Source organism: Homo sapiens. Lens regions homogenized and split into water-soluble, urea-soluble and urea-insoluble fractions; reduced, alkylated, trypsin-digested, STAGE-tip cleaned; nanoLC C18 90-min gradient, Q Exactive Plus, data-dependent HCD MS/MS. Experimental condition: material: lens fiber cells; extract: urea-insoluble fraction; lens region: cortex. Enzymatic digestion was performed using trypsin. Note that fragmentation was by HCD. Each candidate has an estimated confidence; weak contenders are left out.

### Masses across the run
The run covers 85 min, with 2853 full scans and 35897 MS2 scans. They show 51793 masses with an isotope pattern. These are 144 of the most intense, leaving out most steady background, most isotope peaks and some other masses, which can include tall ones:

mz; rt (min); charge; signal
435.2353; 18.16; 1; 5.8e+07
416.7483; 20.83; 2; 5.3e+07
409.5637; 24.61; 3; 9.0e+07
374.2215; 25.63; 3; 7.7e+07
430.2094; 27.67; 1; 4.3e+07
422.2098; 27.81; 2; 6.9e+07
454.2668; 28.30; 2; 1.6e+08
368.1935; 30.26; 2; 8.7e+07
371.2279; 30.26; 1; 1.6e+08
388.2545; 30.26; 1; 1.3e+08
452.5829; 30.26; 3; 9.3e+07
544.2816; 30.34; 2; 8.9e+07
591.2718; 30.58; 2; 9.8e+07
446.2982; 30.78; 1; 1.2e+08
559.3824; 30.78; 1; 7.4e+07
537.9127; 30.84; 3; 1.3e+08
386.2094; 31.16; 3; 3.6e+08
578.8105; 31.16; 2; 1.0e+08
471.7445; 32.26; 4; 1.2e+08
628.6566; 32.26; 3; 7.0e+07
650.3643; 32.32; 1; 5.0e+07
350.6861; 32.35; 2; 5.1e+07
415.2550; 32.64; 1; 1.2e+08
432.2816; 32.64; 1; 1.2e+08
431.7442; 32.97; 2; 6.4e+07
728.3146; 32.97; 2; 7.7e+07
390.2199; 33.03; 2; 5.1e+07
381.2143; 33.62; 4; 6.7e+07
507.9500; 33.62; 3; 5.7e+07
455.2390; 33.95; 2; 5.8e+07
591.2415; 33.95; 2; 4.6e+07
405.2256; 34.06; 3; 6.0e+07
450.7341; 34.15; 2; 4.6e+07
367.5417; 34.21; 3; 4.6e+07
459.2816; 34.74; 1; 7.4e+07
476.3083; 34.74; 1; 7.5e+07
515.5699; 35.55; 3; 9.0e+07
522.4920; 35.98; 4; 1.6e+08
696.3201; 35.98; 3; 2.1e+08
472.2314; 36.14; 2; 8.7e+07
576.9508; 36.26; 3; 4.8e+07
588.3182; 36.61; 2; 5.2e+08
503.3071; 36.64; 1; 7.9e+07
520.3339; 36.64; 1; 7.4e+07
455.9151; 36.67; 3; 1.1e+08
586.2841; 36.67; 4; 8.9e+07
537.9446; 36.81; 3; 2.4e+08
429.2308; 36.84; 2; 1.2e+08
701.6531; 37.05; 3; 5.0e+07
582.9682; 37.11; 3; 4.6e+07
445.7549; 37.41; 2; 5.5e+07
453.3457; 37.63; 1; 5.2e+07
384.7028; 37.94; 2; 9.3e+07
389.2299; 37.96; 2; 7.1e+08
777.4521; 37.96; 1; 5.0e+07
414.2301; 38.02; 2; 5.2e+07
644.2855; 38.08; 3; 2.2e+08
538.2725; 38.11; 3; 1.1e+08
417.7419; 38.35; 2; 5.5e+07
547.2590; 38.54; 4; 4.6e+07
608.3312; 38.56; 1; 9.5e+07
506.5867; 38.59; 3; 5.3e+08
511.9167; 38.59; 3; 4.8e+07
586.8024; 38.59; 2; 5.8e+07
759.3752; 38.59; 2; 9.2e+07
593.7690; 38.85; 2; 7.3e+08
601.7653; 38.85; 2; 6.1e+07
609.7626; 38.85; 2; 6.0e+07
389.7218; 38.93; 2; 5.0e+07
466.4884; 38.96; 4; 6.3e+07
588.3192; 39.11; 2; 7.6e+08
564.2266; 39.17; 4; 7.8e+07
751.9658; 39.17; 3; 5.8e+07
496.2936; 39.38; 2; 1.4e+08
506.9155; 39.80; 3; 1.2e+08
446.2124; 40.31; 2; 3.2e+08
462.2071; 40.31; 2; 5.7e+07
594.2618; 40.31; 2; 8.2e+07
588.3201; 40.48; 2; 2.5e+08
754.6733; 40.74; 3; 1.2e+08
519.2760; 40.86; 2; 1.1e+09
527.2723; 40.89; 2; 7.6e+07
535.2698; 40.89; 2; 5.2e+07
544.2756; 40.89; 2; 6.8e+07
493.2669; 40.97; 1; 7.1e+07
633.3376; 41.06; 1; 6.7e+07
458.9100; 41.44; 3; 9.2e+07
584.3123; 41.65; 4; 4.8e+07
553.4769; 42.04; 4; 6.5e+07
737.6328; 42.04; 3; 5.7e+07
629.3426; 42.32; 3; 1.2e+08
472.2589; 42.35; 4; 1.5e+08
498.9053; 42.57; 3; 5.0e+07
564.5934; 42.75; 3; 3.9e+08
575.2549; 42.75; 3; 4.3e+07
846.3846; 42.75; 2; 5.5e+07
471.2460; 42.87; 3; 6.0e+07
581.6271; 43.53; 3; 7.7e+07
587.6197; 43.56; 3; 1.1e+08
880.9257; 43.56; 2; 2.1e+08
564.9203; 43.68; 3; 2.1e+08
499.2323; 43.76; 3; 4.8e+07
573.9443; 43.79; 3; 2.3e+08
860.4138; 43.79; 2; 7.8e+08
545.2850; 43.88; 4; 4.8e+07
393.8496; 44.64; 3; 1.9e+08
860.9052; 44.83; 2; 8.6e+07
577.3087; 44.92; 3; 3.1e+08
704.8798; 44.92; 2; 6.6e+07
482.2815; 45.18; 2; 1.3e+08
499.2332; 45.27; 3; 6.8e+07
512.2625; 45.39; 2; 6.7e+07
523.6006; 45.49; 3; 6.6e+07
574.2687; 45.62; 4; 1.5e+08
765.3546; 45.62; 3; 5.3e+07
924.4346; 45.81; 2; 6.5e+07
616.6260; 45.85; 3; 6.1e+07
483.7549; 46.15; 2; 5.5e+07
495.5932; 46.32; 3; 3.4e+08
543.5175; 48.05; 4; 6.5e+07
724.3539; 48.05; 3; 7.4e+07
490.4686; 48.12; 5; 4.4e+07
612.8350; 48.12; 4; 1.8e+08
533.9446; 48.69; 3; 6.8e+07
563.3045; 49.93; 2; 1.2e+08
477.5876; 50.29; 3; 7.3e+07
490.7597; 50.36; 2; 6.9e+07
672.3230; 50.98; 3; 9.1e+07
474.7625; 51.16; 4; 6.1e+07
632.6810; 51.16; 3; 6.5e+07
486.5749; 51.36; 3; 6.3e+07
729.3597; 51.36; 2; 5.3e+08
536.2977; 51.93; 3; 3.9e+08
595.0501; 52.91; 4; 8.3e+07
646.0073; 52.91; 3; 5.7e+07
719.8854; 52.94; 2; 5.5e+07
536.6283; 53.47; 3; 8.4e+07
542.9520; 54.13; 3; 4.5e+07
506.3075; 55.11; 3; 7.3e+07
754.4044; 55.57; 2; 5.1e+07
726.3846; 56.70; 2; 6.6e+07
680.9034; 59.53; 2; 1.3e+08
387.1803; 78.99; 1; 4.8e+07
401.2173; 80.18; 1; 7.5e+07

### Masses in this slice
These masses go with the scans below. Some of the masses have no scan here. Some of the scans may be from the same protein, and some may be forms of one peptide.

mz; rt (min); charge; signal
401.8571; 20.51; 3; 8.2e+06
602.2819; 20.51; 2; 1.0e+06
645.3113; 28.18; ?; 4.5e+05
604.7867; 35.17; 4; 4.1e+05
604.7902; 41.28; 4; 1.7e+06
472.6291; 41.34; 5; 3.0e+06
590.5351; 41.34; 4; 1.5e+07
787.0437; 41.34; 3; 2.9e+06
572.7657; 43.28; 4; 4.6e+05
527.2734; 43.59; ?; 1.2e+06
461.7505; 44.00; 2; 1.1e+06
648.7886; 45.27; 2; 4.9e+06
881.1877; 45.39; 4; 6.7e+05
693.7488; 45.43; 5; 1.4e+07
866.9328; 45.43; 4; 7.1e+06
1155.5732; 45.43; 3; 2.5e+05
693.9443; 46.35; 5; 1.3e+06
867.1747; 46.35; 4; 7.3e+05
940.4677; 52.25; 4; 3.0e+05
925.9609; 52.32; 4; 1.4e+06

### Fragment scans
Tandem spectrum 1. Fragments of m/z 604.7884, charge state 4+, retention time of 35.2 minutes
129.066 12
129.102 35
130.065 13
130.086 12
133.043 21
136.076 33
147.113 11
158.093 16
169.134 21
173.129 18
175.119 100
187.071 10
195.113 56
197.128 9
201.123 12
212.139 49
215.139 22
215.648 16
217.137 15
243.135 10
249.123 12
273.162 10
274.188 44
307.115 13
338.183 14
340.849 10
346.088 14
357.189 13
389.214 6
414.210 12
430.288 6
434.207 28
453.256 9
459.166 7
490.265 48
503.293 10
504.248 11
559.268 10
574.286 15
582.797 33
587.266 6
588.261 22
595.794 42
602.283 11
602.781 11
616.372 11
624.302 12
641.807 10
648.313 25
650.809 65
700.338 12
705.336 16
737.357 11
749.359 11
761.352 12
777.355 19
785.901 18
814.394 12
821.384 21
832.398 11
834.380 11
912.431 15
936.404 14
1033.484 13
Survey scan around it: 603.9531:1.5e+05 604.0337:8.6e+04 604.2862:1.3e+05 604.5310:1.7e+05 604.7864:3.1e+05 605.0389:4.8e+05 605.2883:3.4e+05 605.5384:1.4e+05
Top candidate: KMEIIDD(+57.02)DVPSFHAHGYQEK
P(correct): 10%
Not ruled out: KMEIID(+57.02)DDVPSFHAHGYQEK (10%); KMEIIDDD(+57.02)VPSFHAHGYQEK (10%); KME(+57.02)IIDDDVPSFHAHGYQEK (5%); none of these (65%)
The site of the modification is ambiguous.
Protein: Beta-crystallin B2 (CRYBB2, P43320), if the peptide is right
Assigned peaks (best match):
129.066 12 ?
129.102 35 y1-H2O
130.065 13 ?
130.086 12 y1-NH3
133.043 21 ?
136.076 33 Y immonium
147.113 11 y1
158.093 16 ?
169.134 21 ?
173.129 18 ?
175.119 100 ?
187.071 10 ?
195.113 56 ?
197.128 9 ?
201.123 12 ?
212.139 49 ?
215.139 22 ?
215.648 16 ?
217.137 15 ?
243.135 10 ?
249.123 12 ?
273.162 10 ?
274.188 44 ?
307.115 13 ?
338.183 14 ?
340.849 10 ?
346.088 14 ?
357.189 13 ?
389.214 6 ?
414.210 12 ?
430.288 6 ?
434.207 28 y11³⁺
453.256 9 ?
459.166 7 ?
490.265 48 ?
503.293 10 ?
504.248 11 ?
559.268 10 ?
574.286 15 ?
582.797 33 ?
587.266 6 ?
588.261 22 ?
595.794 42 ?
602.283 11 y10²⁺
602.781 11 y10²⁺ isotope
616.372 11 ?
624.302 12 y5
641.807 10 b11-H2O²⁺
648.313 25 ?
650.809 65 b11²⁺
700.338 12 y12²⁺
705.336 16 ?
737.357 11 ?
749.359 11 ?
761.352 12 y6
777.355 19 ?
785.901 18 ?
814.394 12 y7-H2O
821.384 21 ?
832.398 11 y7
834.380 11 ?
912.431 15 ?
936.404 14 ?
1033.484 13 ?

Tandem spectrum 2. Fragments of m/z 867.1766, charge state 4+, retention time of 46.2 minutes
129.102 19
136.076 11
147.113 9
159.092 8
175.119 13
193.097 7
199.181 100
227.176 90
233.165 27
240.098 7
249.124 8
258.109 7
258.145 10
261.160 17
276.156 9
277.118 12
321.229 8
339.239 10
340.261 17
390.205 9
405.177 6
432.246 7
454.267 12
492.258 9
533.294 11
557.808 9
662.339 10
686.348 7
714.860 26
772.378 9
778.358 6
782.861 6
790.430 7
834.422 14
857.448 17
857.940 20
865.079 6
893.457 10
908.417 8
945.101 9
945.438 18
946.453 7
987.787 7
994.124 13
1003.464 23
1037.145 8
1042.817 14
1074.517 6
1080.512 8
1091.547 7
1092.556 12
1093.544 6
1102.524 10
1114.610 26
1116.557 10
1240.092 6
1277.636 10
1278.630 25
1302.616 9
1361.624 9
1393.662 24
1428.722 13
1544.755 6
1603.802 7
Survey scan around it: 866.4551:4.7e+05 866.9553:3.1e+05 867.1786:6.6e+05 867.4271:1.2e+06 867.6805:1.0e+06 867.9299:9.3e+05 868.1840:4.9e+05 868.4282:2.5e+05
Top candidate: IIIFEQENFQGHSHELN(+0.98)GPC(+57.02)PNLKETGVEK
P(correct): 98%
Protein: Beta-crystallin B2 (CRYBB2, P43320)
Assigned peaks:
129.102 19 y1-H2O
136.076 11 ?
147.113 9 y1
159.092 8 ?
175.119 13 ?
193.097 7 ?
199.181 100 a2
227.176 90 b2
233.165 27 IF-CO internal
240.098 7 EQ-H2O internal
249.124 8 FE-CO internal
258.109 7 EQ internal
258.145 10 y2-H2O
261.160 17 IF internal
276.156 9 y2
277.118 12 FE internal
321.229 8 ?
339.239 10 ?
340.261 17 b3
390.205 9 IFE internal
405.177 6 FEQ internal
432.246 7 y4
454.267 12 ?
492.258 9 ?
533.294 11 y5
557.808 9 y10²⁺
662.339 10 y6
686.348 7 y12²⁺
714.860 26 y13²⁺
772.378 9 b13²⁺
778.358 6 ?
782.861 6 ?
790.430 7 y7
834.422 14 ?
857.448 17 ?
857.940 20 ?
865.079 6 y23³⁺
893.457 10 ?
908.417 8 ?
945.101 9 ?
945.438 18 ?
946.453 7 ?
987.787 7 ?
994.124 13 ?
1003.464 23 ?
1037.145 8 ?
1042.817 14 y27³⁺
1074.517 6 ?
1080.512 8 y28³⁺
1091.547 7 ?
1092.556 12 ?
1093.544 6 ?
1102.524 10 y20²⁺
1114.610 26 y10
1116.557 10 b9-H2O
1240.092 6 y22²⁺
1277.636 10 ?
1278.630 25 ?
1302.616 9 b11-NH3
1361.624 9 y24²⁺
1393.662 24 b24-H2O²⁺
1428.722 13 y13
1544.755 6 ?
1603.802 7 ?

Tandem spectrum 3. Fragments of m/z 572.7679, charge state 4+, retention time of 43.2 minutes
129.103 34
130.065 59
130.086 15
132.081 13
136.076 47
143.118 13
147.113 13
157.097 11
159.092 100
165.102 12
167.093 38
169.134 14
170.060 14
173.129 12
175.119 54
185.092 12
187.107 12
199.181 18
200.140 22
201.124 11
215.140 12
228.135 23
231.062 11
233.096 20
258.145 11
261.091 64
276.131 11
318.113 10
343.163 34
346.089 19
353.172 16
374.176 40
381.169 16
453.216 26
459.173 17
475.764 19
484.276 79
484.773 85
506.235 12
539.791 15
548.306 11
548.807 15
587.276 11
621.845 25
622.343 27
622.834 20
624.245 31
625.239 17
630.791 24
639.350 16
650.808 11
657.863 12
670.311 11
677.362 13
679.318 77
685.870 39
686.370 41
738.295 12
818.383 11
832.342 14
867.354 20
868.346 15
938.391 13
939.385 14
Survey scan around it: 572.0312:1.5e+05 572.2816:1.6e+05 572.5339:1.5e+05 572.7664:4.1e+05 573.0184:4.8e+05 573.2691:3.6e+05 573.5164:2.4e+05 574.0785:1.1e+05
Top candidate: MEIIDDDVPSFHAH(+57.02)GYQEK
P(correct): 65%
Not ruled out: none of these (35%)
Protein: Beta-crystallin B2 (CRYBB2, P43320), if the peptide is right
Assigned peaks:
129.103 34 y1-H2O
130.065 59 ?
130.086 15 y1-NH3
132.081 13 ?
136.076 47 Y immonium
143.118 13 ?
147.113 13 y1
157.097 11 ?
159.092 100 ?
165.102 12 ?
167.093 38 ?
169.134 14 ?
170.060 14 ?
173.129 12 ?
175.119 54 ?
185.092 12 ?
187.107 12 ?
199.181 18 ?
200.140 22 ?
201.124 11 ?
215.140 12 ?
228.135 23 ?
231.062 11 ?
233.096 20 a2
258.145 11 y2-H2O
261.091 64 b2
276.131 11 ?
318.113 10 ?
343.163 34 ?
346.089 19 DDD internal
353.172 16 ?
374.176 40 b3
381.169 16 ?
453.216 26 y11³⁺
459.173 17 IDDD internal
475.764 19 ?
484.276 79 ?
484.773 85 ?
506.235 12 ?
539.791 15 ?
548.306 11 ?
548.807 15 ?
587.276 11 y9²⁺
621.845 25 ?
622.343 27 ?
622.834 20 ?
624.245 31 ?
625.239 17 ?
630.791 24 y10²⁺
639.350 16 ?
650.808 11 ?
657.863 12 ?
670.311 11 y11-H2O²⁺
677.362 13 ?
679.318 77 y11²⁺
685.870 39 ?
686.370 41 ?
738.295 12 ?
818.383 11 y6
832.342 14 b7
867.354 20 ?
868.346 15 ?
938.391 13 ?
939.385 14 ?

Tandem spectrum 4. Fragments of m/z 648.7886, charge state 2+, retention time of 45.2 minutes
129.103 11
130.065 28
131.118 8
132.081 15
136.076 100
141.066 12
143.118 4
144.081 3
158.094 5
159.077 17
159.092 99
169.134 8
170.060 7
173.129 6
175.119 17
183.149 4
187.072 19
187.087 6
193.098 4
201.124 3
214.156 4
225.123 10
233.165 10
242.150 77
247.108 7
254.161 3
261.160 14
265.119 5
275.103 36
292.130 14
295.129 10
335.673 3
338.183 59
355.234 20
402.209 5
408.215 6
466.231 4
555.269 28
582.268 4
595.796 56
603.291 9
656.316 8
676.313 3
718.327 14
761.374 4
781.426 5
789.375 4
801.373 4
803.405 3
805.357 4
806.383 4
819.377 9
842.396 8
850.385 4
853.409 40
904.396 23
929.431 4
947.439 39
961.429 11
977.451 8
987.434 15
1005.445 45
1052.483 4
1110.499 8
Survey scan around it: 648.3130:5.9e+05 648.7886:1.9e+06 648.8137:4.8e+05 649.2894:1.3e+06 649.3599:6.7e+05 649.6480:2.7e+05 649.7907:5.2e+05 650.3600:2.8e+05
Top candidate: GEYPRWDSWT
P(correct): 80%
Not ruled out: none of these (20%)
Protein: Beta-crystallin B2 (CRYBB2, P43320), if the peptide is right
Assigned peaks:
129.103 11 ?
130.065 28 ?
131.118 8 ?
132.081 15 ?
136.076 100 Y immonium
141.066 12 ?
143.118 4 ?
144.081 3 ?
158.094 5 ?
159.077 17 a2
159.092 99 W immonium
169.134 8 ?
170.060 7 ?
173.129 6 ?
175.119 17 ?
183.149 4 ?
187.072 19 b2
187.087 6 ?
193.098 4 ?
201.124 3 ?
214.156 4 ?
225.123 10 ?
233.165 10 ?
242.150 77 ?
247.108 7 ?
254.161 3 ?
261.160 14 ?
265.119 5 ?
275.103 36 ?
292.130 14 ?
295.129 10 ?
335.673 3 ?
338.183 59 ?
355.234 20 ?
402.209 5 ?
408.215 6 ?
466.231 4 ?
555.269 28 PRWD internal
582.268 4 ?
595.796 56 ?
603.291 9 b5
656.316 8 ?
676.313 3 ?
718.327 14 ?
761.374 4 a6
781.426 5 ?
789.375 4 b6
801.373 4 ?
803.405 3 ?
805.357 4 ?
806.383 4 ?
819.377 9 ?
842.396 8 ?
850.385 4 y6
853.409 40 ?
904.396 23 b7
929.431 4 y7-H2O
947.439 39 y7
961.429 11 ?
977.451 8 ?
987.434 15 ?
1005.445 45 ?
1052.483 4 ?
1110.499 8 y8

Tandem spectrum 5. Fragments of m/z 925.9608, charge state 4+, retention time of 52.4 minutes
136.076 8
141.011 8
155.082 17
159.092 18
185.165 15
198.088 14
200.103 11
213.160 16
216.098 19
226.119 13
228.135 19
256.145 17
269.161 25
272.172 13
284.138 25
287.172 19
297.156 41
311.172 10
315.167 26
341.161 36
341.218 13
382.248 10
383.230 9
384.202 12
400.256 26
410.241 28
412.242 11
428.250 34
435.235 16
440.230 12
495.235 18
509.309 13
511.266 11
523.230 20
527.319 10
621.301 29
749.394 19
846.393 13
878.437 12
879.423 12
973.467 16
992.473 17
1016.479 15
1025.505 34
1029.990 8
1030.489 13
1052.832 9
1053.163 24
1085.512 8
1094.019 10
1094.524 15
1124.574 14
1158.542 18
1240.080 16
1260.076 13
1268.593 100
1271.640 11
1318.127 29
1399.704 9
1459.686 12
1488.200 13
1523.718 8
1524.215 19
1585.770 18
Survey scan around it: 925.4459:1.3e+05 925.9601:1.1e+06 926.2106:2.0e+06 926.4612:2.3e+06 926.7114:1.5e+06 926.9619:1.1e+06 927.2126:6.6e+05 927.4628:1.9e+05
Top candidate: AGSVLVQAGPWVGYEQANC(+57.02)KGEQFVFEKGEYPR
P(correct): 99%
Protein: Beta-crystallin B2 (CRYBB2, P43320)
Assigned peaks:
136.076 8 Y immonium
141.011 8 ?
155.082 17 GP internal
159.092 18 W immonium
185.165 15 VL-CO internal
198.088 14 b3-H2O
200.103 11 QA internal
213.160 16 VL internal
216.098 19 b3
226.119 13 AGP internal
228.135 19 VQ internal
256.145 17 PW-CO internal
269.161 25 ?
272.172 13 y2
284.138 25 PW internal
287.172 19 a4
297.156 41 b4-H2O
311.172 10 ?
315.167 26 b4
341.161 36 GPW internal
341.218 13 LVQ internal
382.248 10 ?
383.230 9 ?
384.202 12 ?
400.256 26 a5
410.241 28 b5-H2O
412.242 11 ?
428.250 34 b5
435.235 16 y3
440.230 12 GPWV internal
495.235 18 ?
509.309 13 b6-H2O
511.266 11 ?
523.230 20 ?
527.319 10 b6
621.301 29 y5
749.394 19 y6
846.393 13 ?
878.437 12 y7
879.423 12 ?
973.467 16 y24³⁺
992.473 17 y25³⁺
1016.479 15 ?
1025.505 34 y8
1029.990 8 y17²⁺
1030.489 13 y17²⁺ isotope
1052.832 9 ?
1053.163 24 ?
1085.512 8 y18-NH3²⁺
1094.019 10 y18²⁺
1094.524 15 y18²⁺ isotope
1124.574 14 y9
1158.542 18 y19²⁺
1240.080 16 y20²⁺
1260.076 13 y21-NH3²⁺
1268.593 100 y21²⁺
1271.640 11 y10
1318.127 29 y22²⁺
1399.704 9 y11
1459.686 12 y24²⁺
1488.200 13 y25²⁺
1523.718 8 y26²⁺
1524.215 19 y26²⁺ isotope
1585.770 18 y13

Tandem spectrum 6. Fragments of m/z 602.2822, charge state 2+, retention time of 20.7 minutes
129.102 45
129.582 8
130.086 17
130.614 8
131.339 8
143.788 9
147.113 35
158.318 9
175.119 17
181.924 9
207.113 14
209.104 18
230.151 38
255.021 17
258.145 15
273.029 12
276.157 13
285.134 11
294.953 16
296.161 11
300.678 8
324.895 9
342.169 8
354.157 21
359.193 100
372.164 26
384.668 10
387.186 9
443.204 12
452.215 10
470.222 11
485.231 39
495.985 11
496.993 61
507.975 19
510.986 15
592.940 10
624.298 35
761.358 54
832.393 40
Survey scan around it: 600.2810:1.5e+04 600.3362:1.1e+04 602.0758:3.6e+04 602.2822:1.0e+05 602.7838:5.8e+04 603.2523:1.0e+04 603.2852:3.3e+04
Top candidate: SFHAHGYQEK
P(correct): 99%
Protein: Beta-crystallin B2 (CRYBB2, P43320)
Assigned peaks:
129.102 45 y1-H2O
129.582 8 ?
130.086 17 y1-NH3
130.614 8 ?
131.339 8 ?
143.788 9 ?
147.113 35 y1
158.318 9 ?
175.119 17 ?
181.924 9 ?
207.113 14 a2
209.104 18 ?
230.151 38 ?
255.021 17 ?
258.145 15 y2-H2O
273.029 12 ?
276.157 13 y2
285.134 11 ?
294.953 16 ?
296.161 11 ?
300.678 8 ?
324.895 9 ?
342.169 8 ?
354.157 21 b3-H2O
359.193 100 ?
372.164 26 b3
384.668 10 ?
387.186 9 y3-NH3
443.204 12 b4
452.215 10 ?
470.222 11 ?
485.231 39 y8²⁺
495.985 11 ?
496.993 61 ?
507.975 19 ?
510.986 15 ?
592.940 10 ?
624.298 35 y5
761.358 54 y6
832.393 40 y7

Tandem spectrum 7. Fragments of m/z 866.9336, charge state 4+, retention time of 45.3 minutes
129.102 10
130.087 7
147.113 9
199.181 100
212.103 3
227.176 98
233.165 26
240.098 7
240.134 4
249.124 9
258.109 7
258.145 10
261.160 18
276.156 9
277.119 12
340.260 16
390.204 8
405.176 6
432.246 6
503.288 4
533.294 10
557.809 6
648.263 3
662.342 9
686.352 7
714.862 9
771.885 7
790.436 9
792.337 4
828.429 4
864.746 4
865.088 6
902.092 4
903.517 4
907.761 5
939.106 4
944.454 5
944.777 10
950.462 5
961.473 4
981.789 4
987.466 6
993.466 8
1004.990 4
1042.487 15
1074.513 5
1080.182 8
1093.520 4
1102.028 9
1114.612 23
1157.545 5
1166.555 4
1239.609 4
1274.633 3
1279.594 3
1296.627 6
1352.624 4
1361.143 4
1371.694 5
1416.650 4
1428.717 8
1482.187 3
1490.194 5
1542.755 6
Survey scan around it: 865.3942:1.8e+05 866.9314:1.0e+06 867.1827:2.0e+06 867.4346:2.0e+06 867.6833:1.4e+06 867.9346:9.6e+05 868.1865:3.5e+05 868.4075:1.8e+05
Relative to scan 2, the neutral mass is about 0.97 Da lighter. Shared peaks include scan 2's y5, y6, y7, y10, y10²⁺, y12²⁺, y13 and y13²⁺. Shifted by that mass, divided by the ion's charge: scan 2's y20²⁺ to 1102.028, y22²⁺ to 1239.609, y23³⁺ to 864.746, y24²⁺ to 1361.143, y27³⁺ to 1042.487.
Top candidate: IIIFEQENFQGHSHELNGPC(+57.02)PNLKETGVEK
P(correct): 99%
Protein: Beta-crystallin B2 (CRYBB2, P43320)
Assigned peaks:
129.102 10 y1-H2O
130.087 7 y1-NH3
147.113 9 y1
199.181 100 a2
212.103 3 PN internal
227.176 98 b2
233.165 26 IF-CO internal
240.098 7 EQ-H2O internal
240.134 4 ?
249.124 9 FE-CO internal
258.109 7 EQ internal
258.145 10 y2-H2O
261.160 18 IF internal
276.156 9 y2
277.119 12 FE internal
340.260 16 b3
390.204 8 IFE internal
405.176 6 FEQ internal
432.246 6 y4
503.288 4 IIFE internal
533.294 10 y5
557.809 6 y10²⁺
648.263 3 ?
662.342 9 y6
686.352 7 y12²⁺
714.862 9 y13²⁺
771.885 7 y14²⁺
790.436 9 y7
792.337 4 ?
828.429 4 y15²⁺
864.746 4 y23³⁺
865.088 6 y23³⁺ isotope
902.092 4 ?
903.517 4 y8
907.761 5 y24³⁺
939.106 4 ?
944.454 5 ?
944.777 10 ?
950.462 5 ?
961.473 4 y17²⁺
981.789 4 ?
987.466 6 ?
993.466 8 y26³⁺
1004.990 4 y18²⁺
1042.487 15 y27³⁺
1074.513 5 ?
1080.182 8 y28³⁺
1093.520 4 y20-NH3²⁺
1102.028 9 y20²⁺
1114.612 23 y10
1157.545 5 y21-NH3²⁺
1166.555 4 ?
1239.609 4 y22²⁺
1274.633 3 y11
1279.594 3 ?
1296.627 6 y23²⁺
1352.624 4 y24-NH3²⁺
1361.143 4 y24²⁺
1371.694 5 y12
1416.650 4 y25-NH3²⁺
1428.717 8 y13
1482.187 3 ?
1490.194 5 ?
1542.755 6 y14

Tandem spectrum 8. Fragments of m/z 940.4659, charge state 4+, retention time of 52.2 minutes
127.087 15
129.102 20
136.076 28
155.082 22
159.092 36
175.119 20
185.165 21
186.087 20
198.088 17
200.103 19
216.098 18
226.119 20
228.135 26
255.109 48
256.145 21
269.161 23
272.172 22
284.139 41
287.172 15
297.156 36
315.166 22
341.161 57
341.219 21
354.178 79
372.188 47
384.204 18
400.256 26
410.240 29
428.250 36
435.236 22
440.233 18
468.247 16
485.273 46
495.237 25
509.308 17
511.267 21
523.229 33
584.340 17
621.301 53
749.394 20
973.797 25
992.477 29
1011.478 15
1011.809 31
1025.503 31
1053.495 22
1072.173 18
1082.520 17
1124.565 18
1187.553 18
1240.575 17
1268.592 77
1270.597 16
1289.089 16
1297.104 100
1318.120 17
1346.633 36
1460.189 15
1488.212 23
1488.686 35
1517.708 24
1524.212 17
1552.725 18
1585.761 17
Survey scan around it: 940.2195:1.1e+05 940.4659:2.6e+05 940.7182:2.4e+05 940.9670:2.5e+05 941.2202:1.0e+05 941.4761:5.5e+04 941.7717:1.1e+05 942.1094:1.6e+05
Top candidate: not identified

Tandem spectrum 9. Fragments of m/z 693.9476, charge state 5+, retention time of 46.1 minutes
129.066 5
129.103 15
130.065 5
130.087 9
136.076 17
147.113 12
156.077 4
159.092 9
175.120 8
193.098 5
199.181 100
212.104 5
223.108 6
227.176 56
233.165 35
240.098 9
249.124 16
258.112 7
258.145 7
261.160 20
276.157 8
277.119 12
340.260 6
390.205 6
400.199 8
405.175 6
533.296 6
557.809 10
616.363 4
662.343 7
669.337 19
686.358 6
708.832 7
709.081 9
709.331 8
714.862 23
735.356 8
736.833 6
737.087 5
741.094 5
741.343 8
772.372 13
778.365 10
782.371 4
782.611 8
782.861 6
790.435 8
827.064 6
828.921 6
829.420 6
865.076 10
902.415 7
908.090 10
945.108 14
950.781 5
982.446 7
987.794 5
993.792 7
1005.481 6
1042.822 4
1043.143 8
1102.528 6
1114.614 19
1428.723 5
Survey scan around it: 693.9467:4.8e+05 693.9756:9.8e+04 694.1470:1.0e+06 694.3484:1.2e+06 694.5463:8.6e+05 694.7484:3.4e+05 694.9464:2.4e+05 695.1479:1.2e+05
Same neutral mass as scan 2, at another charge and at about the same time. Shared peaks include that scan's y10, y10²⁺, y12²⁺, y13, y13²⁺, y20²⁺, y23³⁺ and y27³⁺.
Top candidate: IIIFEQENFQGHSHELN(+0.98)GPC(+57.02)PNLKETGVEK
P(correct): 98%
Protein: Beta-crystallin B2 (CRYBB2, P43320)
Assigned peaks:
129.066 5 ?
129.103 15 y1-H2O
130.065 5 ?
130.087 9 y1-NH3
136.076 17 ?
147.113 12 y1
156.077 4 ?
159.092 9 ?
175.120 8 ?
193.098 5 ?
199.181 100 a2
212.104 5 PN internal
223.108 6 ?
227.176 56 b2
233.165 35 IF-CO internal
240.098 9 ?
249.124 16 FE-CO internal
258.112 7 ?
258.145 7 y2-H2O
261.160 20 IF internal
276.157 8 y2
277.119 12 FE internal
340.260 6 b3
390.205 6 IFE internal
400.199 8 ?
405.175 6 FEQ internal
533.296 6 y5
557.809 10 y10²⁺
616.363 4 b5
662.343 7 y6
669.337 19 ?
686.358 6 y12²⁺
708.832 7 ?
709.081 9 ?
709.331 8 ?
714.862 23 y13²⁺
735.356 8 y20³⁺
736.833 6 ?
737.087 5 ?
741.094 5 ?
741.343 8 ?
772.372 13 b13²⁺
778.365 10 ?
782.371 4 ?
782.611 8 ?
782.861 6 ?
790.435 8 y7
827.064 6 y22³⁺
828.921 6 y15²⁺
829.420 6 y15²⁺ isotope
865.076 10 y23³⁺
902.415 7 ?
908.090 10 y24³⁺
945.108 14 ?
950.781 5 y25³⁺
982.446 7 ?
987.794 5 ?
993.792 7 y26³⁺
1005.481 6 y18²⁺
1042.822 4 y27³⁺
1043.143 8 ?
1102.528 6 y20²⁺
1114.614 19 y10
1428.723 5 y13

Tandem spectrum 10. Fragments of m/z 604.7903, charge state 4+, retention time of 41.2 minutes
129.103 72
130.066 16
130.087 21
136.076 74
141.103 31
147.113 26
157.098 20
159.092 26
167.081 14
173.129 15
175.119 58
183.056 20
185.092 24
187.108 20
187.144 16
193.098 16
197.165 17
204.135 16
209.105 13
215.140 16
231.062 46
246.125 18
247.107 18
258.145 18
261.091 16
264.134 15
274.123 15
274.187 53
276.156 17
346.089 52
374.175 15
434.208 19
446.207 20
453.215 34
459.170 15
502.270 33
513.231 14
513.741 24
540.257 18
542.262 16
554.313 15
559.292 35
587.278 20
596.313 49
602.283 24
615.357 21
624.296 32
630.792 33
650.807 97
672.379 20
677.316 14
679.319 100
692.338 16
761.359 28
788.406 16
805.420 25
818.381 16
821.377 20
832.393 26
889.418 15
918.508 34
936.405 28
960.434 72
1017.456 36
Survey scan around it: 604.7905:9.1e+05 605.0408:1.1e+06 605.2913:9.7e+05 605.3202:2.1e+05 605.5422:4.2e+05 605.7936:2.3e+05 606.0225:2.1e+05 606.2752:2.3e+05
Top candidate: KMEIIDDDVPSFHAH(+57.02)GYQEK
P(correct): 35%
Not ruled out: KMEIIDDDVPSFH(+57.02)AHGYQEK (25%); KME(+57.02)IIDDDVPSFHAHGYQEK (5%); none of these (35%)
The site of the modification is ambiguous.
Protein: Beta-crystallin B2 (CRYBB2, P43320), if the peptide is right
Assigned peaks (best match):
129.103 72 y1-H2O
130.066 16 ?
130.087 21 y1-NH3
136.076 74 Y immonium
141.103 31 ?
147.113 26 y1
157.098 20 ?
159.092 26 ?
167.081 14 ?
173.129 15 ?
175.119 58 ?
183.056 20 ?
185.092 24 ?
187.108 20 ?
187.144 16 ?
193.098 16 ?
197.165 17 ?
204.135 16 ?
209.105 13 ?
215.140 16 ?
231.062 46 ?
246.125 18 ?
247.107 18 ?
258.145 18 y2-H2O
261.091 16 ?
264.134 15 ?
274.123 15 ?
274.187 53 ?
276.156 17 y2
346.089 52 DDD internal
374.175 15 MEI internal
434.208 19 ?
446.207 20 ?
453.215 34 y11³⁺
459.170 15 IDDD internal
502.270 33 b4
513.231 14 ?
513.741 24 y8²⁺
540.257 18 PSFHA internal
542.262 16 ?
554.313 15 ?
559.292 35 ?
587.278 20 y9²⁺
596.313 49 ?
602.283 24 ?
615.357 21 b5
624.296 32 y5
630.792 33 y10²⁺
650.807 97 ?
672.379 20 ?
677.316 14 ?
679.319 100 y11²⁺
692.338 16 ?
761.359 28 ?
788.406 16 ?
805.420 25 ?
818.381 16 y6
821.377 20 ?
832.393 26 ?
889.418 15 y7
918.508 34 ?
936.405 28 ?
960.434 72 b8
1017.456 36 ?

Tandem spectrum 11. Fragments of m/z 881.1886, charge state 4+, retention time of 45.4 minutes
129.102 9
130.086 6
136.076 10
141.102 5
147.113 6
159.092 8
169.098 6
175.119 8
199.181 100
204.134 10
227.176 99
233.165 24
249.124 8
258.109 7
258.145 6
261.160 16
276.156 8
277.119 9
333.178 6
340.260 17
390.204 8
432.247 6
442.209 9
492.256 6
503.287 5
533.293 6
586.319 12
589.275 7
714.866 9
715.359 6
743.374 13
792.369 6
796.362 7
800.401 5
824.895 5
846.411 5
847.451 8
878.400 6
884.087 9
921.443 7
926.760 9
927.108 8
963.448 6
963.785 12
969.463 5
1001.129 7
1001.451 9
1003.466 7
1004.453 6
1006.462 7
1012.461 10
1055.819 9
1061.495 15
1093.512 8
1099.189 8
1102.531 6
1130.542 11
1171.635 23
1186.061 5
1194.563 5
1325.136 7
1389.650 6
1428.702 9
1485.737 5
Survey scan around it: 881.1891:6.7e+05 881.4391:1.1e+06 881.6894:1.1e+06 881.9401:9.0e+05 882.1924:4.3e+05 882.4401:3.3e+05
Against scan 7, this peptide measures about 57.02 Da heavier. Recurring here: scan 7's b2, b3, y1, y2, y4 and y5. Moved by the same mass, divided by the ion's charge: scan 7's y7 to 847.451, y10 to 1171.635, y10²⁺ to 586.319, y12 to 1428.702, y12²⁺ to 714.866.
Top candidate: IIIFEQENFQGHSHELNGPC(+57.02)PNLK(+57.02)ETGVEK
P(correct): 55%
Not ruled out: IIIFEQENFQGHSHELNGPC(+57.02)PNLKE(+57.02)TGVEK (15%); none of these (30%)
The site of the modification is ambiguous.
Protein: Beta-crystallin B2 (CRYBB2, P43320), if the peptide is right
Assigned peaks (best match):
129.102 9 y1-H2O
130.086 6 y1-NH3
136.076 10 ?
141.102 5 ?
147.113 6 y1
159.092 8 ?
169.098 6 ?
175.119 8 ?
199.181 100 a2
204.134 10 ?
227.176 99 b2
233.165 24 IF-CO internal
249.124 8 FE-CO internal
258.109 7 EQ internal
258.145 6 y2-H2O
261.160 16 IF internal
276.156 8 y2
277.119 9 FE internal
333.178 6 ?
340.260 17 b3
390.204 8 IFE internal
432.247 6 y4
442.209 9 ?
492.256 6 ?
503.287 5 IIFE internal
533.293 6 y5
586.319 12 y10²⁺
589.275 7 ?
714.866 9 y12²⁺
715.359 6 ?
743.374 13 y13²⁺
792.369 6 ?
796.362 7 ?
800.401 5 y14²⁺
824.895 5 ?
846.411 5 ?
847.451 8 y7
878.400 6 ?
884.087 9 ?
921.443 7 ?
926.760 9 y24³⁺
927.108 8 ?
963.448 6 ?
963.785 12 ?
969.463 5 y25³⁺
1001.129 7 ?
1001.451 9 ?
1003.466 7 ?
1004.453 6 ?
1006.462 7 ?
1012.461 10 y26³⁺
1055.819 9 ?
1061.495 15 y27³⁺
1093.512 8 y19-NH3²⁺
1099.189 8 y28³⁺
1102.531 6 ?
1130.542 11 y20²⁺
1171.635 23 y10
1186.061 5 y21-NH3²⁺
1194.563 5 y21²⁺
1325.136 7 y23²⁺
1389.650 6 y24²⁺
1428.702 9 y12
1485.737 5 y13

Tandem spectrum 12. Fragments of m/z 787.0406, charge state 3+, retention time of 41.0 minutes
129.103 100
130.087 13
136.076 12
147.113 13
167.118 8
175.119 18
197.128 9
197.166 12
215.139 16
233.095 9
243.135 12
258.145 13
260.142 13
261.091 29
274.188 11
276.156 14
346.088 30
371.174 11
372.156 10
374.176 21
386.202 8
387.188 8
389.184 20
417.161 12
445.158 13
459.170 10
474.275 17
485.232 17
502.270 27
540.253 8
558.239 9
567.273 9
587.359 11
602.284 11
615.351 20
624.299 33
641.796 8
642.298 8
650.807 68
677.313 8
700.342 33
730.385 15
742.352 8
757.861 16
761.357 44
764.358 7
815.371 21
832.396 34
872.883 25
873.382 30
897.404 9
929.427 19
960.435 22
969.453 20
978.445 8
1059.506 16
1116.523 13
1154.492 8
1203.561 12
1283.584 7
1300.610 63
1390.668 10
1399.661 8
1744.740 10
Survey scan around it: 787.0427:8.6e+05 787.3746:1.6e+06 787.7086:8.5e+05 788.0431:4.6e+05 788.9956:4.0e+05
Compared with scan 6, the neutral mass is about 1155.55 Da heavier. The peaks in common include scan 6's y1, y2, y5, y6, y7 and y8²⁺.
Top candidate: KMEIIDDDVPSFHAHGYQEK
P(correct): 99%
Protein: Beta-crystallin B2 (CRYBB2, P43320)
Assigned peaks:
129.103 100 y1-H2O
130.087 13 y1-NH3
136.076 12 Y immonium
147.113 13 y1
167.118 8 ?
175.119 18 ?
197.128 9 VP internal
197.166 12 ?
215.139 16 EI-CO internal
233.095 9 ME-CO internal
243.135 12 EI internal
258.145 13 y2-H2O
260.142 13 b2
261.091 29 ME internal
274.188 11 ?
276.156 14 y2
346.088 30 DDD internal
371.174 11 b3-H2O
372.156 10 b3-NH3
374.176 21 MEI internal
386.202 8 y3-H2O
387.188 8 y3-NH3
389.184 20 b3
417.161 12 ?
445.158 13 DDDV internal
459.170 10 IDDD internal
474.275 17 a4
485.232 17 y8²⁺
502.270 27 b4
540.253 8 ?
558.239 9 ?
567.273 9 y4
587.359 11 a5
602.284 11 y10²⁺
615.351 20 b5
624.299 33 y5
641.796 8 y11-H2O²⁺
642.298 8 y11-NH3²⁺
650.807 68 y11²⁺
677.313 8 PSFHAH internal
700.342 33 y12²⁺
730.385 15 b6
742.352 8 ?
757.861 16 y13²⁺
761.357 44 y6
764.358 7 b13²⁺
815.371 21 y14²⁺
832.396 34 y7
872.883 25 y15²⁺
873.382 30 y15²⁺ isotope
897.404 9 ?
929.427 19 y16²⁺
960.435 22 b8
969.453 20 y8
978.445 8 b17²⁺
1059.506 16 b9
1116.523 13 y9
1154.492 8 ?
1203.561 12 y10
1283.584 7 y11-NH3
1300.610 63 y11
1390.668 10 b12
1399.661 8 y12
1744.740 10 y15

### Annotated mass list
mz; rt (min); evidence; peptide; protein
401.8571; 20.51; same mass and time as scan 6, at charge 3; SFHAHGYQEK; CRYBB2
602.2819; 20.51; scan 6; SFHAHGYQEK; CRYBB2
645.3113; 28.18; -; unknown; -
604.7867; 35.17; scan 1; KMEIIDD(+57.02)DVPSFHAHGYQEK (only a guess); CRYBB2, if the peptide is right
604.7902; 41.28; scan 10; KMEIIDDDVPSFHAH(+57.02)GYQEK (only a guess); CRYBB2, if the peptide is right
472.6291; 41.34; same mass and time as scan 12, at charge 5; KMEIIDDDVPSFHAHGYQEK; CRYBB2
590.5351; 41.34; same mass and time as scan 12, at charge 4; KMEIIDDDVPSFHAHGYQEK; CRYBB2
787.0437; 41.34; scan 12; KMEIIDDDVPSFHAHGYQEK; CRYBB2
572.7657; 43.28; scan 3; MEIIDDDVPSFHAH(+57.02)GYQEK (uncertain); CRYBB2, if the peptide is right
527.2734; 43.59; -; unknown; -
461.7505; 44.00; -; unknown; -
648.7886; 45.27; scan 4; GEYPRWDSWT (uncertain); CRYBB2, if the peptide is right
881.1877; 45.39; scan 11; IIIFEQENFQGHSHELNGPC(+57.02)PNLK(+57.02)ETGVEK (uncertain); CRYBB2, if the peptide is right
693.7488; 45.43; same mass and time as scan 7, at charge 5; IIIFEQENFQGHSHELNGPC(+57.02)PNLKETGVEK; CRYBB2
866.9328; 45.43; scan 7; IIIFEQENFQGHSHELNGPC(+57.02)PNLKETGVEK; CRYBB2
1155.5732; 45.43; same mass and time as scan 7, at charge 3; IIIFEQENFQGHSHELNGPC(+57.02)PNLKETGVEK; CRYBB2
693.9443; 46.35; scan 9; IIIFEQENFQGHSHELN(+0.98)GPC(+57.02)PNLKETGVEK; CRYBB2
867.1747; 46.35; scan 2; IIIFEQENFQGHSHELN(+0.98)GPC(+57.02)PNLKETGVEK; CRYBB2
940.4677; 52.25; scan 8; unknown; -
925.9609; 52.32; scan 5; AGSVLVQAGPWVGYEQANC(+57.02)KGEQFVFEKGEYPR; CRYBB2

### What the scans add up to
- Scans 2, 5, 6, 7, 9 and 12: 4 peptides of Beta-crystallin B2 (CRYBB2, P43320). These scans cover residues 19-81 and 121-140 of its 205 residues. Scans 1, 3, 4, 10 and 11 may belong here too.